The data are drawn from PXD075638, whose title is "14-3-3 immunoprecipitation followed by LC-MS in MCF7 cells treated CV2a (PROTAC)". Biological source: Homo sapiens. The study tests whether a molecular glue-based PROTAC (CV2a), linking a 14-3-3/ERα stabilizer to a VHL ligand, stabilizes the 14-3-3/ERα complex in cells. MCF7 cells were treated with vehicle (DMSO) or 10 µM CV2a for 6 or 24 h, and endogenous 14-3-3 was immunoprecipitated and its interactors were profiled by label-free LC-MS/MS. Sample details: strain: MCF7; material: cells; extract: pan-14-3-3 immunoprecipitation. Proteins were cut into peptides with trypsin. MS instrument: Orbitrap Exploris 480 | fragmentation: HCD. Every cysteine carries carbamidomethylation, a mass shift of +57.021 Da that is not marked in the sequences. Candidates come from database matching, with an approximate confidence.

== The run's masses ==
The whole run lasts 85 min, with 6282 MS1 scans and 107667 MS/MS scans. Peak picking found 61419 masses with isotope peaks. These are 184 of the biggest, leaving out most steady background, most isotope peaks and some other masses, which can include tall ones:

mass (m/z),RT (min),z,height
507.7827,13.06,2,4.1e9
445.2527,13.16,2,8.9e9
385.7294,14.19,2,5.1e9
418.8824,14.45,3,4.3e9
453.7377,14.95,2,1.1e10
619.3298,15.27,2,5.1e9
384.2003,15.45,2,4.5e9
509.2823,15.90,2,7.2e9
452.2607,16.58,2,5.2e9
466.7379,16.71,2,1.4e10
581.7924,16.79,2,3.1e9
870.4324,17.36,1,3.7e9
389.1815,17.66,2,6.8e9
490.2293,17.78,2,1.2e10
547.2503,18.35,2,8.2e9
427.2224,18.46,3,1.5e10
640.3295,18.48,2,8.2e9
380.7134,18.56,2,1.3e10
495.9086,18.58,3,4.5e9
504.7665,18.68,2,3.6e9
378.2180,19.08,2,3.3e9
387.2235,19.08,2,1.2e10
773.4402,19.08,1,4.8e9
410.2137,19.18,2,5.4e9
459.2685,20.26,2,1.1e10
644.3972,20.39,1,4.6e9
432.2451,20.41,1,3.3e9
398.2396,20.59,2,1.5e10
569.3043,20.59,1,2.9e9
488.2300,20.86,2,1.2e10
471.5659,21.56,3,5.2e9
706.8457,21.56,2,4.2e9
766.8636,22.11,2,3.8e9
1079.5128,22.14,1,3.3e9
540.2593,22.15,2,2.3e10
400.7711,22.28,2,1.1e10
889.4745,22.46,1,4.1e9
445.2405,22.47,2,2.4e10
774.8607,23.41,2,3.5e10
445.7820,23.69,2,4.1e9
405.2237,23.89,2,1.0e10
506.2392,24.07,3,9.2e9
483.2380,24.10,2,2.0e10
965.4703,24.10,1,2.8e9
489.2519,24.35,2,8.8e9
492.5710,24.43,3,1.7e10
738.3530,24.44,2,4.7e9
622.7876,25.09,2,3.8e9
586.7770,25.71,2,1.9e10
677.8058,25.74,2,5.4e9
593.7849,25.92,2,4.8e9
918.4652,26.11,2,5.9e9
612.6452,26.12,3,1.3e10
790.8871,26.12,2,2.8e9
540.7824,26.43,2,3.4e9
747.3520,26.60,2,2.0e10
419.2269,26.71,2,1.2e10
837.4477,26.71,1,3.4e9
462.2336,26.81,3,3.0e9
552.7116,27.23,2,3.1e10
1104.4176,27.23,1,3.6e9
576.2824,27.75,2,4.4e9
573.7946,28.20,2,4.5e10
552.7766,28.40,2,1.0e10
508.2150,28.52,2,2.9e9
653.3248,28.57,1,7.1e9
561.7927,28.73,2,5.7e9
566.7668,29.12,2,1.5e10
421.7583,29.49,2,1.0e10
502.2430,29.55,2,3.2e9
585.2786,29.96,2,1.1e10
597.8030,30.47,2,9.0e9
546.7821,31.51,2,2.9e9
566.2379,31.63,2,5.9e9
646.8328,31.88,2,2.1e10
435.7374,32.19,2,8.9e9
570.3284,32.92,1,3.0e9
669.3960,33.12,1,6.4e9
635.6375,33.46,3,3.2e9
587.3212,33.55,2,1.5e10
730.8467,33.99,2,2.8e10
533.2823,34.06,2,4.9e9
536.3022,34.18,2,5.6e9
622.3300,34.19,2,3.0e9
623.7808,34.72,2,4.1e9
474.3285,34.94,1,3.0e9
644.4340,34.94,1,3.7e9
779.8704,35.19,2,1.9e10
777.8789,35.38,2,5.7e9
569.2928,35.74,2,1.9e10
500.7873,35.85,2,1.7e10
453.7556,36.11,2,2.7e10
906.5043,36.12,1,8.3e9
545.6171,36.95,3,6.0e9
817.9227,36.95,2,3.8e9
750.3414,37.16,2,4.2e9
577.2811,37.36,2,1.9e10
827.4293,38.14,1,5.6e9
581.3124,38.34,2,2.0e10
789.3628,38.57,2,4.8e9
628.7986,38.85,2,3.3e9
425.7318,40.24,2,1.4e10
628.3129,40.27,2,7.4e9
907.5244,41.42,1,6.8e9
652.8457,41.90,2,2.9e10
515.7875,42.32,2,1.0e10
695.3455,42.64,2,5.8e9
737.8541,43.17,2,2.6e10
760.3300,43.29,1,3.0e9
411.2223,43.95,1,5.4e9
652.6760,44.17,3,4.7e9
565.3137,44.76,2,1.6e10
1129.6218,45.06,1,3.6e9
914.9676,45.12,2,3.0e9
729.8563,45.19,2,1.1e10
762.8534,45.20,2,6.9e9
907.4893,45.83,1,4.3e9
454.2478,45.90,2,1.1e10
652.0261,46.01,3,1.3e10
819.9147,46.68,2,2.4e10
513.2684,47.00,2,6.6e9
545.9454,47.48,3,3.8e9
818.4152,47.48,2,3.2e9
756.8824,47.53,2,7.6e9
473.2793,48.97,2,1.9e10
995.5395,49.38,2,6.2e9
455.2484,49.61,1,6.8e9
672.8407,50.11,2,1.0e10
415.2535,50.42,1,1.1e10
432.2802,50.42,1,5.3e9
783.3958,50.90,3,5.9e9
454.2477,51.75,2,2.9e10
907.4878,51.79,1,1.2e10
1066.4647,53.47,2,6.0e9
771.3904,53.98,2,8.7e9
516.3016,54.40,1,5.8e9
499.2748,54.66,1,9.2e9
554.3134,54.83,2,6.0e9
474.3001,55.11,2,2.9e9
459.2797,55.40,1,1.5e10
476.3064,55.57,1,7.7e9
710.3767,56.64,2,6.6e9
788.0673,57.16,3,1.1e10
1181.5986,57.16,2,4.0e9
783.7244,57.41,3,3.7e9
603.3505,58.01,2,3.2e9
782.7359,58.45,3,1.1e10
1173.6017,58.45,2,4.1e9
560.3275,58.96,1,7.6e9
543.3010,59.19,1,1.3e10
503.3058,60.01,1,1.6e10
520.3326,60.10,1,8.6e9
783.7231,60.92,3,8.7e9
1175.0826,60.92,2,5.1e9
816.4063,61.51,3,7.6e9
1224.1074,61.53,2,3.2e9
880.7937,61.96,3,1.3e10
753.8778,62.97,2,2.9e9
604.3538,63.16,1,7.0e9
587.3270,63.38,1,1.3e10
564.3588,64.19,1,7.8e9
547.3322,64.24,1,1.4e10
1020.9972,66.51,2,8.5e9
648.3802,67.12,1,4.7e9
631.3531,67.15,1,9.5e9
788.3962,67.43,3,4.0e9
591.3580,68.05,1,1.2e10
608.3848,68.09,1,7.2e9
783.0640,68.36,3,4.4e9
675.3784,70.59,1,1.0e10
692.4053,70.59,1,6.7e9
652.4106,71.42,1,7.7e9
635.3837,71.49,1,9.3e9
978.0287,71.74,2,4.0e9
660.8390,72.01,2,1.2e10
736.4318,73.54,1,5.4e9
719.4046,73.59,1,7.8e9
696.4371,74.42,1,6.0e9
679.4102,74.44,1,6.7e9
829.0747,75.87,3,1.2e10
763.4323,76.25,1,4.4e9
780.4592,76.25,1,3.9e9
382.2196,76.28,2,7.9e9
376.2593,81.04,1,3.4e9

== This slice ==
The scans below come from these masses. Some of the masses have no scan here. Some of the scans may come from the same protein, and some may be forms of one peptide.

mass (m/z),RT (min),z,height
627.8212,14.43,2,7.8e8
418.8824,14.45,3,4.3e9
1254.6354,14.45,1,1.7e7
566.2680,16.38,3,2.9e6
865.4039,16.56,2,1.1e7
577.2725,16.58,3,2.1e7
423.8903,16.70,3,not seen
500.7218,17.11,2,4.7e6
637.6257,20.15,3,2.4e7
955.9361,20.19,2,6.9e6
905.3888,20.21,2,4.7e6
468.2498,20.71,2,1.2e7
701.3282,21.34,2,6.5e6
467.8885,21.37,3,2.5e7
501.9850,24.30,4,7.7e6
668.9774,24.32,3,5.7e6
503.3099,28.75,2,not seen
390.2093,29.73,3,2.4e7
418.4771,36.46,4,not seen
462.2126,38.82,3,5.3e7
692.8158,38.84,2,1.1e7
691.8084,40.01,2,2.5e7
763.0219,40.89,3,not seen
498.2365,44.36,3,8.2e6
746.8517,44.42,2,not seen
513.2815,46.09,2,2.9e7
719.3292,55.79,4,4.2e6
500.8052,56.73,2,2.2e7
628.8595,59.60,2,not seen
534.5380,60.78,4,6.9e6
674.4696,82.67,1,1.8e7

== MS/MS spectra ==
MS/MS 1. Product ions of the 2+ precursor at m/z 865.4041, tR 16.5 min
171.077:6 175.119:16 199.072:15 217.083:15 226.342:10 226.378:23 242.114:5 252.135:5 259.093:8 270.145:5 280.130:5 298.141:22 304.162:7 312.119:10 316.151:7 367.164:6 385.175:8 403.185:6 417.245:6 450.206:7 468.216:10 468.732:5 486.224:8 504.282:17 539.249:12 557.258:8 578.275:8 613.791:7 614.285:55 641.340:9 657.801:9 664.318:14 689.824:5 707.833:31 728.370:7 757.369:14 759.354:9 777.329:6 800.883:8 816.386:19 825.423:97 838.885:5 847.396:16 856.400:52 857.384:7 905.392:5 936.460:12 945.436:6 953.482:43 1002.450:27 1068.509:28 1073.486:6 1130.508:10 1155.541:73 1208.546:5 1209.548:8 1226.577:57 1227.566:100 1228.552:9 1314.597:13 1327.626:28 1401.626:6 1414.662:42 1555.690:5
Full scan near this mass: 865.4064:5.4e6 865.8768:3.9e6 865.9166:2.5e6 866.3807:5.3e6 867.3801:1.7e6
Possible identities: {"ESVSTASDQPSHSLER": "confident, 99%"}
Source protein: Partitioning defective 3 homolog (PARD3, Q8TEW0)
Labelled peaks:
y1: 175.119
b2-H2O: 199.072
b2: 217.083
b3-H2O: 298.141
y2: 304.162
b3: 316.151
b4-H2O: 385.175
b4: 403.185
y3: 417.245
y8-NH3++: 468.732
b5-H2O: 486.224
y4: 504.282
b6-H2O: 557.258
y10++: 578.275
y11++: 613.791
y5: 641.340
y12++: 664.318
y13++: 707.833
y6: 728.370
y14++: 757.369
b8: 777.329
y15++: 800.883
y7: 825.423
precursor-H2O++: 856.400
b9: 905.392
y8-NH3: 936.460
y8: 953.482
y9: 1068.509
y10: 1155.541
y11-NH3: 1209.548
y11: 1226.577
y12: 1327.626
y13: 1414.662
b15: 1555.690
Probably co-isolated: EEASSPGAGEGPAEEGTR, charge 2, m/z 865.88; its peaks: b2 259.093, y8 816.386, y10 1002.450, y11 1073.486, y12 1130.508, y13 1227.566, y14 1314.597, y15 1401.626

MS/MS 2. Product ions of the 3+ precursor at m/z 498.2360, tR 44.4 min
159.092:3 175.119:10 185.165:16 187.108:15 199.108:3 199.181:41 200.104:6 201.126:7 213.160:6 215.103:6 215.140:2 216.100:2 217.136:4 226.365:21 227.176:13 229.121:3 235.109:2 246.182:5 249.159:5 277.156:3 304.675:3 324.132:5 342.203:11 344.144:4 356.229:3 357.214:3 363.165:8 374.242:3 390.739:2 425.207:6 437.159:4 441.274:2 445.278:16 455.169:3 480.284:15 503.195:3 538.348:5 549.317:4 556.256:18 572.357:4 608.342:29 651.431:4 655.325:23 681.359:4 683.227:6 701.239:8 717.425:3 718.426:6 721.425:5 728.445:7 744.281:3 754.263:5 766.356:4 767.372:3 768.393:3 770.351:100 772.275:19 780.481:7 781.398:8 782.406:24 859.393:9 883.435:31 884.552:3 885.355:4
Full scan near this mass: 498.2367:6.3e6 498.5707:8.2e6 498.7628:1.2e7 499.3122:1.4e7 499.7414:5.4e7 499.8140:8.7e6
Possible identities: {"EGHMMDALYAQVK": "confident, 99%"}
Source protein: Partitioning defective 3 homolog (PARD3, Q8TEW0)
Labelled peaks:
y2: 246.182
y5++: 304.675
b3: 324.132
y3-H2O: 356.229
y3-NH3: 357.214
y3: 374.242
b4-H2O: 437.159
y4: 445.278
b4: 455.169
y5: 608.342
b6-H2O: 683.227
b6: 701.239
y6: 721.425
a7: 744.281
b7-H2O: 754.263
b7: 772.275
b8: 885.355
Probably co-isolated: ILDVMYSR, charge 2, m/z 498.76; its peaks: y1 175.119, b2 227.176, b3 342.203, b4 441.274, y4 556.256, y5 655.325, y6 770.351, y7 883.435

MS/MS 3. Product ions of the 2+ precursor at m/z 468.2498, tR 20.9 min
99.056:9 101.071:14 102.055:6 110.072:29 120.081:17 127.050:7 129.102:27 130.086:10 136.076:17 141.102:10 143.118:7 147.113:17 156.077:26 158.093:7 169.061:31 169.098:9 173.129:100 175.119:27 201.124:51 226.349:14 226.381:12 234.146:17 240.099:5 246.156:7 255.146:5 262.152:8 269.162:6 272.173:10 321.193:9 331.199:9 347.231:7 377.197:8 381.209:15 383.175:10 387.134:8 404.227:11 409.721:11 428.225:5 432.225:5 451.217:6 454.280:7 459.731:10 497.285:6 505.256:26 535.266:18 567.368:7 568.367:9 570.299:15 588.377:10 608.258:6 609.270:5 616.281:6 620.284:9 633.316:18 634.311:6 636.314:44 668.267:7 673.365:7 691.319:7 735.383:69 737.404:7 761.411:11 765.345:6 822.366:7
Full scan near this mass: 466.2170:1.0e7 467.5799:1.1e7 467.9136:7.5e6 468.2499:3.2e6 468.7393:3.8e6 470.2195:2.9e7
Possible identities: {"TVVTMASAR": "probable, 90%"}
Source protein: Target of rapamycin complex 2 subunit MAPKAP1 (MAPKAP1, Q9BPZ7)
Labelled peaks:
y1-NH3: 158.093
a2: 173.129
y1: 175.119
b2: 201.124
y2: 246.156
y4: 404.227
y5: 535.266
y6: 636.314
y7: 735.383

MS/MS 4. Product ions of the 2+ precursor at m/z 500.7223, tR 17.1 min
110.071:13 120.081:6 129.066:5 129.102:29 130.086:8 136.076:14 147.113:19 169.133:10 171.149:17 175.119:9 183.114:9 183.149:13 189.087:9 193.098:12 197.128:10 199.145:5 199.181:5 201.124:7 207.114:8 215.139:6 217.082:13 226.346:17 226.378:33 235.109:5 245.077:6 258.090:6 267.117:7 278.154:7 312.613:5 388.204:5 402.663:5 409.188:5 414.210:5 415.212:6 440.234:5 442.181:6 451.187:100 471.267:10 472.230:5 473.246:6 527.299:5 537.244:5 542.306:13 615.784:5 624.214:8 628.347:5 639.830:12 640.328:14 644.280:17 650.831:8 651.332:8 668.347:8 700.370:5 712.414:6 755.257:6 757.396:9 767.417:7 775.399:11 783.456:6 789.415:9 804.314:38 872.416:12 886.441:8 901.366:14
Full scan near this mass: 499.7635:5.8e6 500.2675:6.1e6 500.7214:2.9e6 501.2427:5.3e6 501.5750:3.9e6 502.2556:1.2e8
Possible identities: {"VPCGDGHMK": "confident, 99%"}
Source protein: Partitioning defective 3 homolog (PARD3, Q8TEW0)
Labelled peaks:
H immonium: 110.071
y1-H2O: 129.102
y1-NH3: 130.086
y1: 147.113
a2: 169.133
b2: 197.128
y2: 278.154
y7++: 402.663
y3: 415.212
y8-H2O++: 442.181
y8++: 451.187
y4: 472.230
y6: 644.280
y7: 804.314
y8: 901.366

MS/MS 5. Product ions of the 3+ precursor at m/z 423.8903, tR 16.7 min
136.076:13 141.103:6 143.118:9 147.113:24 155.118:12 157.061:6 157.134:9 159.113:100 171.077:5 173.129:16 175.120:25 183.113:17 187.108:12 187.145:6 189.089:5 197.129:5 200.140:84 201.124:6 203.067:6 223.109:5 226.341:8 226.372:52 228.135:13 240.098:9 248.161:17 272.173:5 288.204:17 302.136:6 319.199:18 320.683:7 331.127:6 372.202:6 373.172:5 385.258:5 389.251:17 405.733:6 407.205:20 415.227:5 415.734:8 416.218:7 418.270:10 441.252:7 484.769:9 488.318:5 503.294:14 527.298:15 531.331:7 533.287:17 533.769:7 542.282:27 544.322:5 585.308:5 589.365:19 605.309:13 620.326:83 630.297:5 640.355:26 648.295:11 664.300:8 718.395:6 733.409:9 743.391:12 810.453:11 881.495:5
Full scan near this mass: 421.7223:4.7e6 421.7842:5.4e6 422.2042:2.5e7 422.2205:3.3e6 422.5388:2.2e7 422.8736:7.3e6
Possible identities: {"SVN[+0.9840]SAGLHTVQR": "confident, 99%"}
Source protein: Partitioning defective 3 homolog (PARD3, Q8TEW0)
Labelled peaks:
a2: 159.113
y1: 175.120
b2: 187.108
b3: 302.136
y5++: 320.683
internal N[+0.9840]SAG: 331.127
internal VN[+0.9840]SA: 373.172
y7++: 405.733
y8++: 441.252
y9++: 484.769
y4: 503.294
y10-NH3++: 533.769
y10++: 542.282
y5: 640.355
y7: 810.453
y8: 881.495

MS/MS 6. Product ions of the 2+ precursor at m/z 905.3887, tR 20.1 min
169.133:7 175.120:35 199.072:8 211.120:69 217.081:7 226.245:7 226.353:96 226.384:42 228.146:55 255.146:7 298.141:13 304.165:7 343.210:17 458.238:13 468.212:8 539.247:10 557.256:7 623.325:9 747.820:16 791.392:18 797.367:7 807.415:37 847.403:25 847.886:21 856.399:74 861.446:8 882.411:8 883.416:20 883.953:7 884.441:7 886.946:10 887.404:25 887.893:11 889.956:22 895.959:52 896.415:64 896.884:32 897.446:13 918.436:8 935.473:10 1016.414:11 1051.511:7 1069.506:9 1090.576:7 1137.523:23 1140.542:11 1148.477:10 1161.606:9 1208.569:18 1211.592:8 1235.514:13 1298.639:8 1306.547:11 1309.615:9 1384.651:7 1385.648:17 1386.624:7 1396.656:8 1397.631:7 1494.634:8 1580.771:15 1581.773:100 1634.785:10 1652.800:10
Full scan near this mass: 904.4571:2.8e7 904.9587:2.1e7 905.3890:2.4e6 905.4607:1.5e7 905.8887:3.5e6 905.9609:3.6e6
Relative to scan 1, the neutral mass is about 79.97 Da heavier. Recurring here: scan 1's b2, y1 and y2. Moved by the same mass, divided by the ion's charge: that scan's y9 to 1148.477, y10 to 1235.514, y11 to 1306.547, y13 to 1494.634, y13++ to 747.820.
Possible identities: {"ESVSTASDQPSHS[+79.9663]LER": "likely, 70%", "ESVSTASDQPS[+79.9663]HSLER": "unlikely, 25%"}
The peaks do not settle the modification site.
Source protein: Partitioning defective 3 homolog (PARD3, Q8TEW0)
Labelled peaks, assuming the first:
y1: 175.120
b2-H2O: 199.072
b2: 217.081
b3-H2O: 298.141
y2: 304.165
b6-H2O: 557.256
y5-H3PO4: 623.325
y13++: 747.820
y7-H3PO4: 807.415
precursor-H3PO4++: 856.399
precursor-NH3++: 896.884
y8-H3PO4: 935.473
y8-NH3: 1016.414
y10-H3PO4: 1137.523
y9: 1148.477
y11-H3PO4: 1208.569
y10: 1235.514
y11: 1306.547
y12-H3PO4: 1309.615
y13-H3PO4: 1396.656
y13: 1494.634

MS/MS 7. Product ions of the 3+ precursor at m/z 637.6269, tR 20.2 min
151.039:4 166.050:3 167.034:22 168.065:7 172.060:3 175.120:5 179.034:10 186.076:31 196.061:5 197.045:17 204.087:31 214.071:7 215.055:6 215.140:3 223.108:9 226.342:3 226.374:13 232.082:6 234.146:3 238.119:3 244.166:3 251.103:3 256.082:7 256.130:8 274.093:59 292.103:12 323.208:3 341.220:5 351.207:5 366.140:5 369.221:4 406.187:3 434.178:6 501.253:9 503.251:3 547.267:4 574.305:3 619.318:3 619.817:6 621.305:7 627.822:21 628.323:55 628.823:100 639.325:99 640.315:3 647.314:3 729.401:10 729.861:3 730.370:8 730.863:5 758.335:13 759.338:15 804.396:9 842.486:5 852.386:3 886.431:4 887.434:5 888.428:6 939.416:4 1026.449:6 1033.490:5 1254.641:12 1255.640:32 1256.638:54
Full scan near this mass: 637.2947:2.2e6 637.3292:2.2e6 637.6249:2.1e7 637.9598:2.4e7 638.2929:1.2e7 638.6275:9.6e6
Possible identities: {"GPT[+656.2276]IKPCPPCK": "probable, 90%"}
Labelled peaks:
HexNAc-2H2O oxonium: 168.065
HexNAc-H2O oxonium: 186.076
HexNAc oxonium: 204.087
b3-H2O: 238.119
b3: 256.130
NeuAc-H2O oxonium: 274.093
NeuAc oxonium: 292.103
b4-H2O: 351.207
HexHexNAc oxonium: 366.140
y4: 501.253
Y0++: 627.822
y6: 758.335
y7: 886.431
Y0: 1254.641

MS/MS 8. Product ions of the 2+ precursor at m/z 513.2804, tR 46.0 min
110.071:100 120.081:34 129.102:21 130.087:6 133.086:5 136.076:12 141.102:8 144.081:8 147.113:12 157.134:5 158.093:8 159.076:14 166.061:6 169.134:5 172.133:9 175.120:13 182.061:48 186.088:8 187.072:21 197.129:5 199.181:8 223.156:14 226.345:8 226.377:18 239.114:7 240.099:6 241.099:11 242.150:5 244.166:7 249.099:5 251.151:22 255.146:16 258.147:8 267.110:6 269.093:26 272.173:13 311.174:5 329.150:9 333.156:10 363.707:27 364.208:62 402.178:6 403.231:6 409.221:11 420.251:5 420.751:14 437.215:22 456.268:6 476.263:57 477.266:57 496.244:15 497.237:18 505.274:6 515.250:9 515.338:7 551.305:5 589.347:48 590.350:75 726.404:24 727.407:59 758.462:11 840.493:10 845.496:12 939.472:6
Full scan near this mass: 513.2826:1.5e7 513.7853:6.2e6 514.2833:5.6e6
Possible identities: {"DALHLGFPR": "confident, 99%"}
Source protein: mRNA decay activator protein ZFP36L2 (ZFP36L2, P47974)
Labelled peaks:
H immonium: 110.071
F immonium: 120.081
y1-NH3: 158.093
a2: 159.076
y1: 175.120
b2: 187.072
y2-NH3: 255.146
y2: 272.173
y6++: 363.707
a4: 409.221
y7++: 420.251
b4: 437.215
y4: 476.263
y5: 589.347
y6: 726.404

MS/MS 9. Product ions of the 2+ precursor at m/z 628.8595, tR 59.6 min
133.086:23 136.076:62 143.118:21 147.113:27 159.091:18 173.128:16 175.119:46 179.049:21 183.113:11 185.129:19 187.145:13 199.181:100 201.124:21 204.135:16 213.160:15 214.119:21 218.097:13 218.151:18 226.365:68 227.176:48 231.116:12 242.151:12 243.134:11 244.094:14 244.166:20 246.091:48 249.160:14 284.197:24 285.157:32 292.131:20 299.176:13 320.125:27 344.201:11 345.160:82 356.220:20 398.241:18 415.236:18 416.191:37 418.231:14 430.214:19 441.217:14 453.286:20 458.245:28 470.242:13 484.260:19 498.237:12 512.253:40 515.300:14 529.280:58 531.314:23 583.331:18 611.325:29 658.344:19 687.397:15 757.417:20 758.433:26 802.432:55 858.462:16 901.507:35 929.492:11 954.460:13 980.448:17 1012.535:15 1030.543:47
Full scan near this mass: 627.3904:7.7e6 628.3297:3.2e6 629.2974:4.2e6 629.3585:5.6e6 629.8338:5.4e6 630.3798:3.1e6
Possible identities: {"LIEVN[+0.9840]GVDLVGK": "confident, 98%"}
Source protein: Partitioning defective 3 homolog (PARD3, Q8TEW0)
Labelled peaks:
y1: 147.113
a2: 199.181
y2: 204.135
b2: 227.176
y7++: 344.201
b3: 356.220
y5: 531.314
y7: 687.397
y8: 802.432
y9: 901.507
y10-H2O: 1012.535
y10: 1030.543

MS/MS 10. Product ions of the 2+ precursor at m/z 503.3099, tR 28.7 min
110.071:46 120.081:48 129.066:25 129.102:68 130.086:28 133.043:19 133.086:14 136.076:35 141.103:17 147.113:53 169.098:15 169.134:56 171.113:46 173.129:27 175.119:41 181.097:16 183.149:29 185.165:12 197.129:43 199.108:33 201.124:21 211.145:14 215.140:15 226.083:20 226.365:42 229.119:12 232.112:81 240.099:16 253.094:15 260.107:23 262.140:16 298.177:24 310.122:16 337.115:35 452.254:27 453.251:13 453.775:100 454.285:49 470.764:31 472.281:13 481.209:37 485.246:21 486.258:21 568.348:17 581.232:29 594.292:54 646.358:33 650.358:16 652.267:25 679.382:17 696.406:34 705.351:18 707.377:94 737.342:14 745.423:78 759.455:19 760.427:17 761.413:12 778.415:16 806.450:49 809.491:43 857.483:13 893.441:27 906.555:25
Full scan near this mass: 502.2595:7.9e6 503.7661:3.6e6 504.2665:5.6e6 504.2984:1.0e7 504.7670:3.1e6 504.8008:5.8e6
Possible identities: {"VPLQNPPIK": "confident, 99%"}
Source protein: Dedicator of cytokinesis protein 8 (DOCK8, Q8NF50)
Labelled peaks:
y1-H2O: 129.102
y1-NH3: 130.086
y1: 147.113
a2: 169.134
b2: 197.129
y8++: 453.775
y5: 568.348
y6-NH3: 679.382
y6: 696.406
y7: 809.491

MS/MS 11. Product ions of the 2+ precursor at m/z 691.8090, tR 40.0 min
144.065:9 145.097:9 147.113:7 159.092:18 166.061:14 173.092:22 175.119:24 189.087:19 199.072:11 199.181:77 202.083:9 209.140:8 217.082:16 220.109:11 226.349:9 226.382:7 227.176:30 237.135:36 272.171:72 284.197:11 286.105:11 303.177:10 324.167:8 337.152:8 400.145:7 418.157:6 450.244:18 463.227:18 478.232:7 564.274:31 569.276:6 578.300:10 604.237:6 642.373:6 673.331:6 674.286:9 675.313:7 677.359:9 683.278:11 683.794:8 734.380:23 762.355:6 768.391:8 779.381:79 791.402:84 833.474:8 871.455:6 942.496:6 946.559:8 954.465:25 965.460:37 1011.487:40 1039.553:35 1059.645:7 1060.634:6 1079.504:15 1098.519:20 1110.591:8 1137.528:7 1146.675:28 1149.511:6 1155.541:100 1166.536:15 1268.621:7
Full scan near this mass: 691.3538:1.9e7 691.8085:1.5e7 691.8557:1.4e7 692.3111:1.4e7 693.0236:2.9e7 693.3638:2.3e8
Possible identities: {"DTSNWSNQFQR": "confident, 99%"}
Source protein: Partitioning defective 3 homolog (PARD3, Q8TEW0)
Labelled peaks:
W immonium: 159.092
y1: 175.119
a2: 189.087
b2-H2O: 199.072
b2: 217.082
b3-H2O: 286.105
y2: 303.177
b4-H2O: 400.145
b4: 418.157
y3: 450.244
y4: 578.300
b5: 604.237
y6-NH3: 762.355
y6: 779.381
y7: 965.460
y8: 1079.504
y9-NH3: 1149.511
y9: 1166.536
Probably co-isolated: LLGSGYGGLTGGSSR, charge 2, m/z 691.35; its peaks: b2 227.176, b3 284.197, y5 463.227, y6 564.274, y7 677.359, y8 734.380, y9 791.402, y10 954.465, y11 1011.487, y12 1098.519, y13 1155.541, y14 1268.621

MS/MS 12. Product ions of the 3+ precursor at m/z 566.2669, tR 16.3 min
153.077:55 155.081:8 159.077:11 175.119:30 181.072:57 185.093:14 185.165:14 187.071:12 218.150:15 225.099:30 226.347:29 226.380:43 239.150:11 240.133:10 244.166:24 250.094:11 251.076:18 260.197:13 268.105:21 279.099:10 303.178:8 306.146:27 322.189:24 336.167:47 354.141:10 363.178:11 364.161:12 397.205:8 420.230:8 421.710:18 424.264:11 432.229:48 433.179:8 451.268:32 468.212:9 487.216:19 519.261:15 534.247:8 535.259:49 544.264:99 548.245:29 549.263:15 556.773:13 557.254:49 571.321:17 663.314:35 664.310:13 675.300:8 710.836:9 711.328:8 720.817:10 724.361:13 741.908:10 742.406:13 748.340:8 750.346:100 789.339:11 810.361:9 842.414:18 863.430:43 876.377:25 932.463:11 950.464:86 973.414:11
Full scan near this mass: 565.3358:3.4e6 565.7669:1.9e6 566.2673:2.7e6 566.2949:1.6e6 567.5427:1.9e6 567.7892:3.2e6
Possible identities: {"KQPPSEGPSNYDSYK": "probable, 90%"}
Source protein: Partitioning defective 3 homolog (PARD3, Q8TEW0)
Labelled peaks:
b2-H2O: 239.150
b2-NH3: 240.133
y3: 397.205
b4: 451.268
y8++: 487.216
y5: 675.300
y13++: 720.817
b7: 724.361
y6: 789.339
y7: 876.377
y8: 973.414

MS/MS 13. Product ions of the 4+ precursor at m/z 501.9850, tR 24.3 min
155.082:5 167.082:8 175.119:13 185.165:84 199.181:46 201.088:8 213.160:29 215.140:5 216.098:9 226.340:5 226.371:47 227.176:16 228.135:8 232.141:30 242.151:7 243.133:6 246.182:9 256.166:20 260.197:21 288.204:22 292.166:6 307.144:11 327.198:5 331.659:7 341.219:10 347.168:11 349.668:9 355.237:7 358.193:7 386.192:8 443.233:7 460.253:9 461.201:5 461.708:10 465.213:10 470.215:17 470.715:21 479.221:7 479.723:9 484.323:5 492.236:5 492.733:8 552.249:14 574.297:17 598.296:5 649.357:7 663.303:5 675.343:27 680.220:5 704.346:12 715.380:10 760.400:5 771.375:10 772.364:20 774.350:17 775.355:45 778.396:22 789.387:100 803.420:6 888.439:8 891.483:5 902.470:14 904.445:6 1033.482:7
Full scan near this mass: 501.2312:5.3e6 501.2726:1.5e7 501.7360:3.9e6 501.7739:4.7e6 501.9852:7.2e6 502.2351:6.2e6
Possible identities: {"YKTELCRPFEESGTCK": "probable, 90%"}
Source protein: mRNA decay activator protein ZFP36L2 (ZFP36L2, P47974)
Labelled peaks:
b2: 292.166
y2: 307.144
y4: 465.213
y5: 552.249
b9++: 598.296

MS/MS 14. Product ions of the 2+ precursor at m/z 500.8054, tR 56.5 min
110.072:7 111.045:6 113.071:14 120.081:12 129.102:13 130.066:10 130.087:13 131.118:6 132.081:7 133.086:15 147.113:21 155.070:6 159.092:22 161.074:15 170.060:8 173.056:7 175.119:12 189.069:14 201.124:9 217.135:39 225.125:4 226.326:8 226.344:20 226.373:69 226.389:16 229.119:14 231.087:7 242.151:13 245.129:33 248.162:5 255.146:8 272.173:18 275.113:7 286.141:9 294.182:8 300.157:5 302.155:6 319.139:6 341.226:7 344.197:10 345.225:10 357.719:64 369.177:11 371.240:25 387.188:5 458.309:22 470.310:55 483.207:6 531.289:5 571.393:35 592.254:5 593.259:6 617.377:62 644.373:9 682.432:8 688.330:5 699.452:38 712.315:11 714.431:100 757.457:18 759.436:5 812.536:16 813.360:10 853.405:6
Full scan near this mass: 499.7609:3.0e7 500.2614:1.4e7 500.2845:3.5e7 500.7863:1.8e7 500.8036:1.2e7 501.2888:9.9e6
Possible identities: {"GMIQLIVAR": "probable, 90%"}
Source protein: Partitioning defective 3 homolog (PARD3, Q8TEW0)
Labelled peaks:
a2: 161.074
y1: 175.119
b2: 189.069
b3: 302.155
y3: 345.225
y4: 458.309
y5: 571.393
y6-NH3: 682.432
y6: 699.452
y7: 812.536
Probably co-isolated: GDLPFVVPR, charge 2, m/z 500.29; its peaks: b2 173.056, y2 272.173, b3 286.141, y3 371.240, y4 470.310, y5 617.377, y6 714.431

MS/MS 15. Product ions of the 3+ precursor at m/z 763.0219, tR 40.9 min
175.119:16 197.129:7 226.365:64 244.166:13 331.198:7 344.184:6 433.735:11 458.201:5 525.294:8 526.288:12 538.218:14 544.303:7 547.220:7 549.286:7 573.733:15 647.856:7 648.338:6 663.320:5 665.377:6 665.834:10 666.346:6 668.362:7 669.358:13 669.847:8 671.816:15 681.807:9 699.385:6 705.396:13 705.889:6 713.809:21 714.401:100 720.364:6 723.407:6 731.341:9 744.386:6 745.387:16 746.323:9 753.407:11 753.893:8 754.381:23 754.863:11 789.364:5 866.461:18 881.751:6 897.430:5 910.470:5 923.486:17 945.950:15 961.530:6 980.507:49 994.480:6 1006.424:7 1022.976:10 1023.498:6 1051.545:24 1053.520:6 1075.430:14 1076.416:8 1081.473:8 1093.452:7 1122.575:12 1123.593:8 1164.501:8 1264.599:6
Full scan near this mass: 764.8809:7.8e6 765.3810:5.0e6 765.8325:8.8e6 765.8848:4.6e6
Possible identities: {"FPGAANGSSCGSAAAGGPTSYGTLK via the M+1 peak": "probable, 90%"}
Source protein: mRNA decay activator protein ZFP36L2 (ZFP36L2, P47974)
Labelled peaks:
y8++: 433.735
y6: 668.362
b9: 789.364
y8: 866.461
y9: 923.486
y10: 980.507
y11: 1051.545
b12-H2O: 1075.430
b12-NH3: 1076.416
b12: 1093.452
y12: 1122.575

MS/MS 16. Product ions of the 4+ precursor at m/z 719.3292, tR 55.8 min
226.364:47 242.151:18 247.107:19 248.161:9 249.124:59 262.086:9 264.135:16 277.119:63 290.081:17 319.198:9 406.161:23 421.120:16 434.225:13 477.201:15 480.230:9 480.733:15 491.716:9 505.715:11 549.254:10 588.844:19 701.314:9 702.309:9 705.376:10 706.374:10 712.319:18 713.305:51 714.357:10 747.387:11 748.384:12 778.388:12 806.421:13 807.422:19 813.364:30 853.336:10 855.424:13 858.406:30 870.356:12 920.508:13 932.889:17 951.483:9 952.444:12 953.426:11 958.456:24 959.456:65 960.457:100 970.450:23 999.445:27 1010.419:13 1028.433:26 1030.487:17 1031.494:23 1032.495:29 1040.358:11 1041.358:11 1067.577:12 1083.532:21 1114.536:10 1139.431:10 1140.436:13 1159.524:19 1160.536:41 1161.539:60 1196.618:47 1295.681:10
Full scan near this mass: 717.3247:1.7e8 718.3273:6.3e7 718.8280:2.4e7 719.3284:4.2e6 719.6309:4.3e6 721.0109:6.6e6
Possible identities: {"QSHVTSDDTGMCEMVLIDHDVDLEK": "probable, 90%"}
Source protein: Target of rapamycin complex 2 subunit MAPKAP1 (MAPKAP1, Q9BPZ7)
Labelled peaks:
b9-H2O++: 477.201
b10-H2O++: 505.715
y13++: 778.388
b8-NH3: 853.336
y7: 855.424
y14++: 858.406
b8: 870.356
y16++: 952.444
y8-NH3: 953.426
y8: 970.450
b18++: 1010.419
b10: 1028.433
y9: 1083.532
y10: 1196.618
y11: 1295.681

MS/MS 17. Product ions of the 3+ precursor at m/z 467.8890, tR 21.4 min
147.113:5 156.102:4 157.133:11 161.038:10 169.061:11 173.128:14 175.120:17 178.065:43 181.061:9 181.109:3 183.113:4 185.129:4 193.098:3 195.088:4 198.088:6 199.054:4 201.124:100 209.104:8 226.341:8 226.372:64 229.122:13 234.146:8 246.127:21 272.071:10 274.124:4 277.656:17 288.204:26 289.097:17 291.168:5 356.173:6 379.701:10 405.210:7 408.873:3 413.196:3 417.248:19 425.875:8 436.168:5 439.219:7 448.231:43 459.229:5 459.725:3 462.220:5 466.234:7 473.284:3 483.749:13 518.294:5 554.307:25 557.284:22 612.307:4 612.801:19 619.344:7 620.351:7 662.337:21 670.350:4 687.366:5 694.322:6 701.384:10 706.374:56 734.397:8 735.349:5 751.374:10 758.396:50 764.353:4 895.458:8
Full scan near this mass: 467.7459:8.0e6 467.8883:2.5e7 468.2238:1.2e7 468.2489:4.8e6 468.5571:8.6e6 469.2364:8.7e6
Possible identities: {"CQFAHGFHELR": "confident, 99%"}
Source protein: mRNA decay activator protein ZFP36L2 (ZFP36L2, P47974)
Labelled peaks:
y1: 175.120
b2-NH3: 272.071
y4++: 277.656
y2: 288.204
b2: 289.097
internal FAH: 356.173
y6++: 379.701
internal FAHG: 413.196
y3: 417.248
b3: 436.168
y7++: 448.231
precursor-NH3+++: 462.220
y8++: 483.749
y4: 554.307
y9++: 557.284
y10-H2O++: 612.307
y10-NH3++: 612.801
y5: 701.384
y6: 758.396
y7: 895.458

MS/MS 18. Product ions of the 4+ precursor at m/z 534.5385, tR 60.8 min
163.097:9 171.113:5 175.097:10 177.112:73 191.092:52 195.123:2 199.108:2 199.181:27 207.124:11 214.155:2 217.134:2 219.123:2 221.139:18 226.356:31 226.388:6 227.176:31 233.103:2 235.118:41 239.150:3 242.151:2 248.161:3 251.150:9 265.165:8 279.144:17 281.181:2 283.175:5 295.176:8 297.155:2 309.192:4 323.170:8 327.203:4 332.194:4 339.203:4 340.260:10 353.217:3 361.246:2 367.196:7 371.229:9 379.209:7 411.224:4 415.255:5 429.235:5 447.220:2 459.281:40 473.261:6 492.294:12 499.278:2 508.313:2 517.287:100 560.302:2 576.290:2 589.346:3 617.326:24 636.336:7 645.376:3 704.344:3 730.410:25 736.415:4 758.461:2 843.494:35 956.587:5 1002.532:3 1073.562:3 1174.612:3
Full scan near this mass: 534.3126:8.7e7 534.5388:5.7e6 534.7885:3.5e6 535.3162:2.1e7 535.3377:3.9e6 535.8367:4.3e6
Possible identities: {"LHQLPFQPTADELHFLTK": "probable, 90%"}
Source protein: Microtubule-associated serine/threonine-protein kinase 2 (MAST2, Q6P0Q8)
Labelled peaks:
y2: 248.161
b2: 251.150
b5++: 295.176
y3: 361.246
b3: 379.209
b4: 492.294
y4: 508.313
b5: 589.346
y11++: 636.336
y5: 645.376
b6: 736.415
y6: 758.461
y8: 1002.532
y9: 1073.562
y10: 1174.612
Probably co-isolated: ILILGLDGAGK, charge 2, m/z 535.34; its peaks: b2 227.176, y4 332.194, b3 340.260, y5 447.220, y6 560.302, y7 617.326, y8 730.410, y9 843.494

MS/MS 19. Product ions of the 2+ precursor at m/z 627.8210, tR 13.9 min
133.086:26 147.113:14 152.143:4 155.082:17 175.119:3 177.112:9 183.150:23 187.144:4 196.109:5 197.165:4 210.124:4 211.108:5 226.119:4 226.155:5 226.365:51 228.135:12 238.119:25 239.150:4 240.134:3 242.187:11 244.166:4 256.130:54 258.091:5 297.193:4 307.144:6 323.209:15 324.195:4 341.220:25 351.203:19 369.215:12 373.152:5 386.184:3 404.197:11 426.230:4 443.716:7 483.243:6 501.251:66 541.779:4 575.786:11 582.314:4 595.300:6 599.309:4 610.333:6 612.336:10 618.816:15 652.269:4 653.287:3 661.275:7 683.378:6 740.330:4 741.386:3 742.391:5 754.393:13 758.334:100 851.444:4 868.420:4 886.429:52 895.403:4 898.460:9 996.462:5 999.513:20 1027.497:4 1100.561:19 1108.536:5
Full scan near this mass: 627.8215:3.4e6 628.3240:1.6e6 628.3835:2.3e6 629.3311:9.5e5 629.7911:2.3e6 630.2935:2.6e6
Possible identities: {"GPTIKPCPPCK": "confident, 99%"}
Labelled peaks:
y1: 147.113
b2: 155.082
internal KP: 226.155
a3: 228.135
b3-H2O: 238.119
internal IK: 242.187
b3: 256.130
internal PC: 258.091
y2: 307.144
a4: 341.220
b4-H2O: 351.203
b4: 369.215
y3-H2O: 386.184
y3: 404.197
b8++: 426.230
y7++: 443.716
y4-H2O: 483.243
y4: 501.251
y9-H2O++: 541.779
y10++: 599.309
precursor-H2O++: 618.816
y5: 661.275
b7: 754.393
y6: 758.334
b8: 851.444
y7: 886.429
y8: 999.513
y9: 1100.561
b10: 1108.536

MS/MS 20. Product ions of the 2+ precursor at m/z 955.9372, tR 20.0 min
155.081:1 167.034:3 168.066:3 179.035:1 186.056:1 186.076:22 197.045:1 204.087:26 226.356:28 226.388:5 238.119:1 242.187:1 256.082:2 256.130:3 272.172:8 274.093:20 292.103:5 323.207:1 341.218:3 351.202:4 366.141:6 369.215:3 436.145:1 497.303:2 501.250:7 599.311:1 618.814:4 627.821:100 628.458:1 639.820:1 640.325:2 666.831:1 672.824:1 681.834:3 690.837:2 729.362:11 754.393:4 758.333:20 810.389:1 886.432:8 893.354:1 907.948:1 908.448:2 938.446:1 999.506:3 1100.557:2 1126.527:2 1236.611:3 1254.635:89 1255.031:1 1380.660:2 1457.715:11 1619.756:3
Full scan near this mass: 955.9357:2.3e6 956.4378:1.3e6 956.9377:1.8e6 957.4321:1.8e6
Possible identities: {"GPT[+656.2276]IKPCPPCK": "probable, 90%"}
Labelled peaks:
b2: 155.081
HexNAc-2H2O oxonium: 168.066
HexNAc-H2O oxonium: 186.076
HexNAc oxonium: 204.087
b3-H2O: 238.119
internal IK: 242.187
b3: 256.130
NeuAc-H2O oxonium: 274.093
NeuAc oxonium: 292.103
a4: 341.218
b4-H2O: 351.202
HexHexNAc oxonium: 366.141
b4: 369.215
b5: 497.303
y4: 501.250
y10++: 599.311
Y0++: 627.821
Y1++: 729.362
b7: 754.393
y6: 758.333
y7: 886.432
y8: 999.506
y9: 1100.557
Y0: 1254.635
Y1: 1457.715

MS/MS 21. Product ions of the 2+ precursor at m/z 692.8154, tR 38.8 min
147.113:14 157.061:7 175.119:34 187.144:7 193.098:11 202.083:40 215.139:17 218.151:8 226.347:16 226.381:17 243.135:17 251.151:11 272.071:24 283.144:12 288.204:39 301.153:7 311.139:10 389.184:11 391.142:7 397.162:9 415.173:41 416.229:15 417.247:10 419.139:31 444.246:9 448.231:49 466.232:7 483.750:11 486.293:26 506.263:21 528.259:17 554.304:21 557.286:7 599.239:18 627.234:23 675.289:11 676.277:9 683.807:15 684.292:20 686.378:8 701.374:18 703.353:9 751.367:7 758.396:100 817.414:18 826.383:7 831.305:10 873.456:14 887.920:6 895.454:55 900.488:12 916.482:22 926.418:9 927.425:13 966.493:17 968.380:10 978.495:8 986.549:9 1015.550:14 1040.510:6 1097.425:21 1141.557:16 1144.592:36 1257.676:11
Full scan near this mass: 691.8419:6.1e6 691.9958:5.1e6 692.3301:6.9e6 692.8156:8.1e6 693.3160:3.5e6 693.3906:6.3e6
Compared with scan 17, this peptide measures about 17.03 Da lighter. Recurring here: that scan's y3, y4, y5, y6, y7, y7++, y8++ and y9++. Moved by the same mass: scan 17's b2 to 272.071, b3 to 419.139.
Possible identities: {"CQ[-17.0265]FAHGFHELR": "probable, 90%"}
Source protein: mRNA decay activator protein ZFP36L2 (ZFP36L2, P47974)
Labelled peaks:
y1: 175.119
internal EL-CO: 215.139
internal EL: 243.135
b2: 272.071
y2: 288.204
a3: 391.142
y3: 417.247
b3: 419.139
y7++: 448.231
y8++: 483.750
y4: 554.304
y9++: 557.286
a5: 599.239
b5: 627.234
precursor-H2O++: 683.807
y5: 701.374
y6: 758.396
y7: 895.454
y8: 966.493
b8: 968.380
b9: 1097.425

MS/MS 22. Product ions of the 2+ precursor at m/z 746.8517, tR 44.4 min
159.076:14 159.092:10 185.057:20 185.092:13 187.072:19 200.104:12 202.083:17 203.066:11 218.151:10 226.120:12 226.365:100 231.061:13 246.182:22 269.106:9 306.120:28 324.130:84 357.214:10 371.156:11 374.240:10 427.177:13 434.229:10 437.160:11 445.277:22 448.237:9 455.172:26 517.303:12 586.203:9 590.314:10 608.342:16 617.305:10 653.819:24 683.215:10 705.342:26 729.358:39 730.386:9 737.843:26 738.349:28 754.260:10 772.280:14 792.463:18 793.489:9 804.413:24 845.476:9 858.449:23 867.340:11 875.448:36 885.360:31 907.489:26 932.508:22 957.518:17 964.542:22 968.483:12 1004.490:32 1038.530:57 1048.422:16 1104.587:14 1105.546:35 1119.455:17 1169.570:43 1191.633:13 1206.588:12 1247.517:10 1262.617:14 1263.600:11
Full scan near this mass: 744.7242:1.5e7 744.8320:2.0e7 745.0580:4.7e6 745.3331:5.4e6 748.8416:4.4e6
Same neutral mass as scan 2, in a different charge state and at about the same time. Recurring here: that scan's b3, b4, b7, b8, y2, y3, y4 and y5.
Possible identities: {"EGHMMDALYAQVK": "confident, 99%"}
Source protein: Partitioning defective 3 homolog (PARD3, Q8TEW0)
Labelled peaks:
a2: 159.076
b2: 187.072
internal AQ: 200.104
y2: 246.182
internal HM: 269.106
b3-H2O: 306.120
b3: 324.130
y3-NH3: 357.214
y3: 374.240
a4: 427.177
b4-H2O: 437.160
y4: 445.277
b4: 455.172
y5: 608.342
y11++: 653.819
precursor-H2O++: 737.843
precursor-H2O++ iso1: 738.349
b7-H2O: 754.260
b7: 772.280
y7: 792.463
b8: 885.360
y8: 907.489
y9: 1038.530
b9: 1048.422
b10: 1119.455
y10: 1169.570
b11: 1247.517

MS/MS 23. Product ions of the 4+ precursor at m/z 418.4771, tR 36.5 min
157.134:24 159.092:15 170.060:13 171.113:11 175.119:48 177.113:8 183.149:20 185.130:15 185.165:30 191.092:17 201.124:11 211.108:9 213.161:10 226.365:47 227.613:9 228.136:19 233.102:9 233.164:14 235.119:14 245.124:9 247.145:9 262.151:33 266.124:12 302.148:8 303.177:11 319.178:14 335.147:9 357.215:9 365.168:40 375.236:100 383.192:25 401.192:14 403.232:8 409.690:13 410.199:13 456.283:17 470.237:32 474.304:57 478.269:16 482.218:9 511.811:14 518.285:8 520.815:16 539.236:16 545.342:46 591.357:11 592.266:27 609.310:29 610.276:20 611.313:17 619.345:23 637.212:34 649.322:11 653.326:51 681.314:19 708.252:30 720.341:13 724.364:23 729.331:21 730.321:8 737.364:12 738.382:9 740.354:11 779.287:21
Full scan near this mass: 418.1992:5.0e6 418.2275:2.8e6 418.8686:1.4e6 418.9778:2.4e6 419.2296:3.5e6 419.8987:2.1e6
Possible identities: {"KIDVYLPLHSSQDR": "confident, 99%"}
Source protein: Target of rapamycin complex 2 subunit MAPKAP1 (MAPKAP1, Q9BPZ7)
Labelled peaks:
y1: 175.119
b3: 357.215
y6++: 365.168
b4: 456.283
y8++: 470.237
y5: 592.266
b5: 619.345
y6: 729.331

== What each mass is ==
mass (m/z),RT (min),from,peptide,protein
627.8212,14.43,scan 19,GPTIKPCPPCK,-
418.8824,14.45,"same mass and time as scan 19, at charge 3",GPTIKPCPPCK,-
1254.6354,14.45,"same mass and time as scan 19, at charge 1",GPTIKPCPPCK,-
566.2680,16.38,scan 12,KQPPSEGPSNYDSYK,PARD3
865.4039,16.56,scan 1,ESVSTASDQPSHSLER,PARD3
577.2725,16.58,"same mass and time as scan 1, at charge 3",ESVSTASDQPSHSLER,PARD3
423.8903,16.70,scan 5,SVN[+0.9840]SAGLHTVQR,PARD3
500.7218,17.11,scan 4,VPCGDGHMK,PARD3
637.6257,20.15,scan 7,GPT[+656.2276]IKPCPPCK,-
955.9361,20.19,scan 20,GPT[+656.2276]IKPCPPCK,-
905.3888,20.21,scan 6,ESVSTASDQPSHS[+79.9663]LER (site uncertain),PARD3
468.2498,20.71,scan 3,TVVTMASAR,MAPKAP1
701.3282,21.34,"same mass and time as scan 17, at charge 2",CQFAHGFHELR,ZFP36L2
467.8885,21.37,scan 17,CQFAHGFHELR,ZFP36L2
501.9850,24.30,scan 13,YKTELCRPFEESGTCK,ZFP36L2
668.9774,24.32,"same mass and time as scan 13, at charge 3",YKTELCRPFEESGTCK,ZFP36L2
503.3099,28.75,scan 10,VPLQNPPIK,DOCK8
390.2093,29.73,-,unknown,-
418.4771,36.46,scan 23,KIDVYLPLHSSQDR,MAPKAP1
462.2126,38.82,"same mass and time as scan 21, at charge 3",CQ[-17.0265]FAHGFHELR,ZFP36L2
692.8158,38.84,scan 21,CQ[-17.0265]FAHGFHELR,ZFP36L2
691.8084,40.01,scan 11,DTSNWSNQFQR,PARD3
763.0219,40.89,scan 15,FPGAANGSSCGSAAAGGPTSYGTLK via the M+1 peak,ZFP36L2
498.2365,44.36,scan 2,EGHMMDALYAQVK,PARD3
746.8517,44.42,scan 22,EGHMMDALYAQVK,PARD3
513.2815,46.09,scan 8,DALHLGFPR,ZFP36L2
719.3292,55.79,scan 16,QSHVTSDDTGMCEMVLIDHDVDLEK,MAPKAP1
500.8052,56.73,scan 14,GMIQLIVAR,PARD3
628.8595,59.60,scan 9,LIEVN[+0.9840]GVDLVGK,PARD3
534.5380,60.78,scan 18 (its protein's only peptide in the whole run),LHQLPFQPTADELHFLTK,MAST2 (rests on one peptide)
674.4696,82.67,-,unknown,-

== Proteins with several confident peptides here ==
- Scans 1, 2, 4, 5, 6, 9, 11, 12, 14 and 22: 8 peptides of Partitioning defective 3 homolog (PARD3, Q8TEW0). These scans cover residues 14-22, 205-215, 393-404, 511-522, 674-682, 961-976, 1119-1131 and 1300-1314 of its 1356 residues.
- Scans 3, 16 and 23: 3 peptides of Target of rapamycin complex 2 subunit MAPKAP1 (MAPKAP1, Q9BPZ7). These scans cover residues 16-40, 176-189 and 194-202 of its 522 residues.
- Scans 8, 13, 15, 17 and 21: 4 peptides of mRNA decay activator protein ZFP36L2 (ZFP36L2, P47974). These scans cover residues 78-102, 154-169, 174-184 and 240-248 of its 494 residues.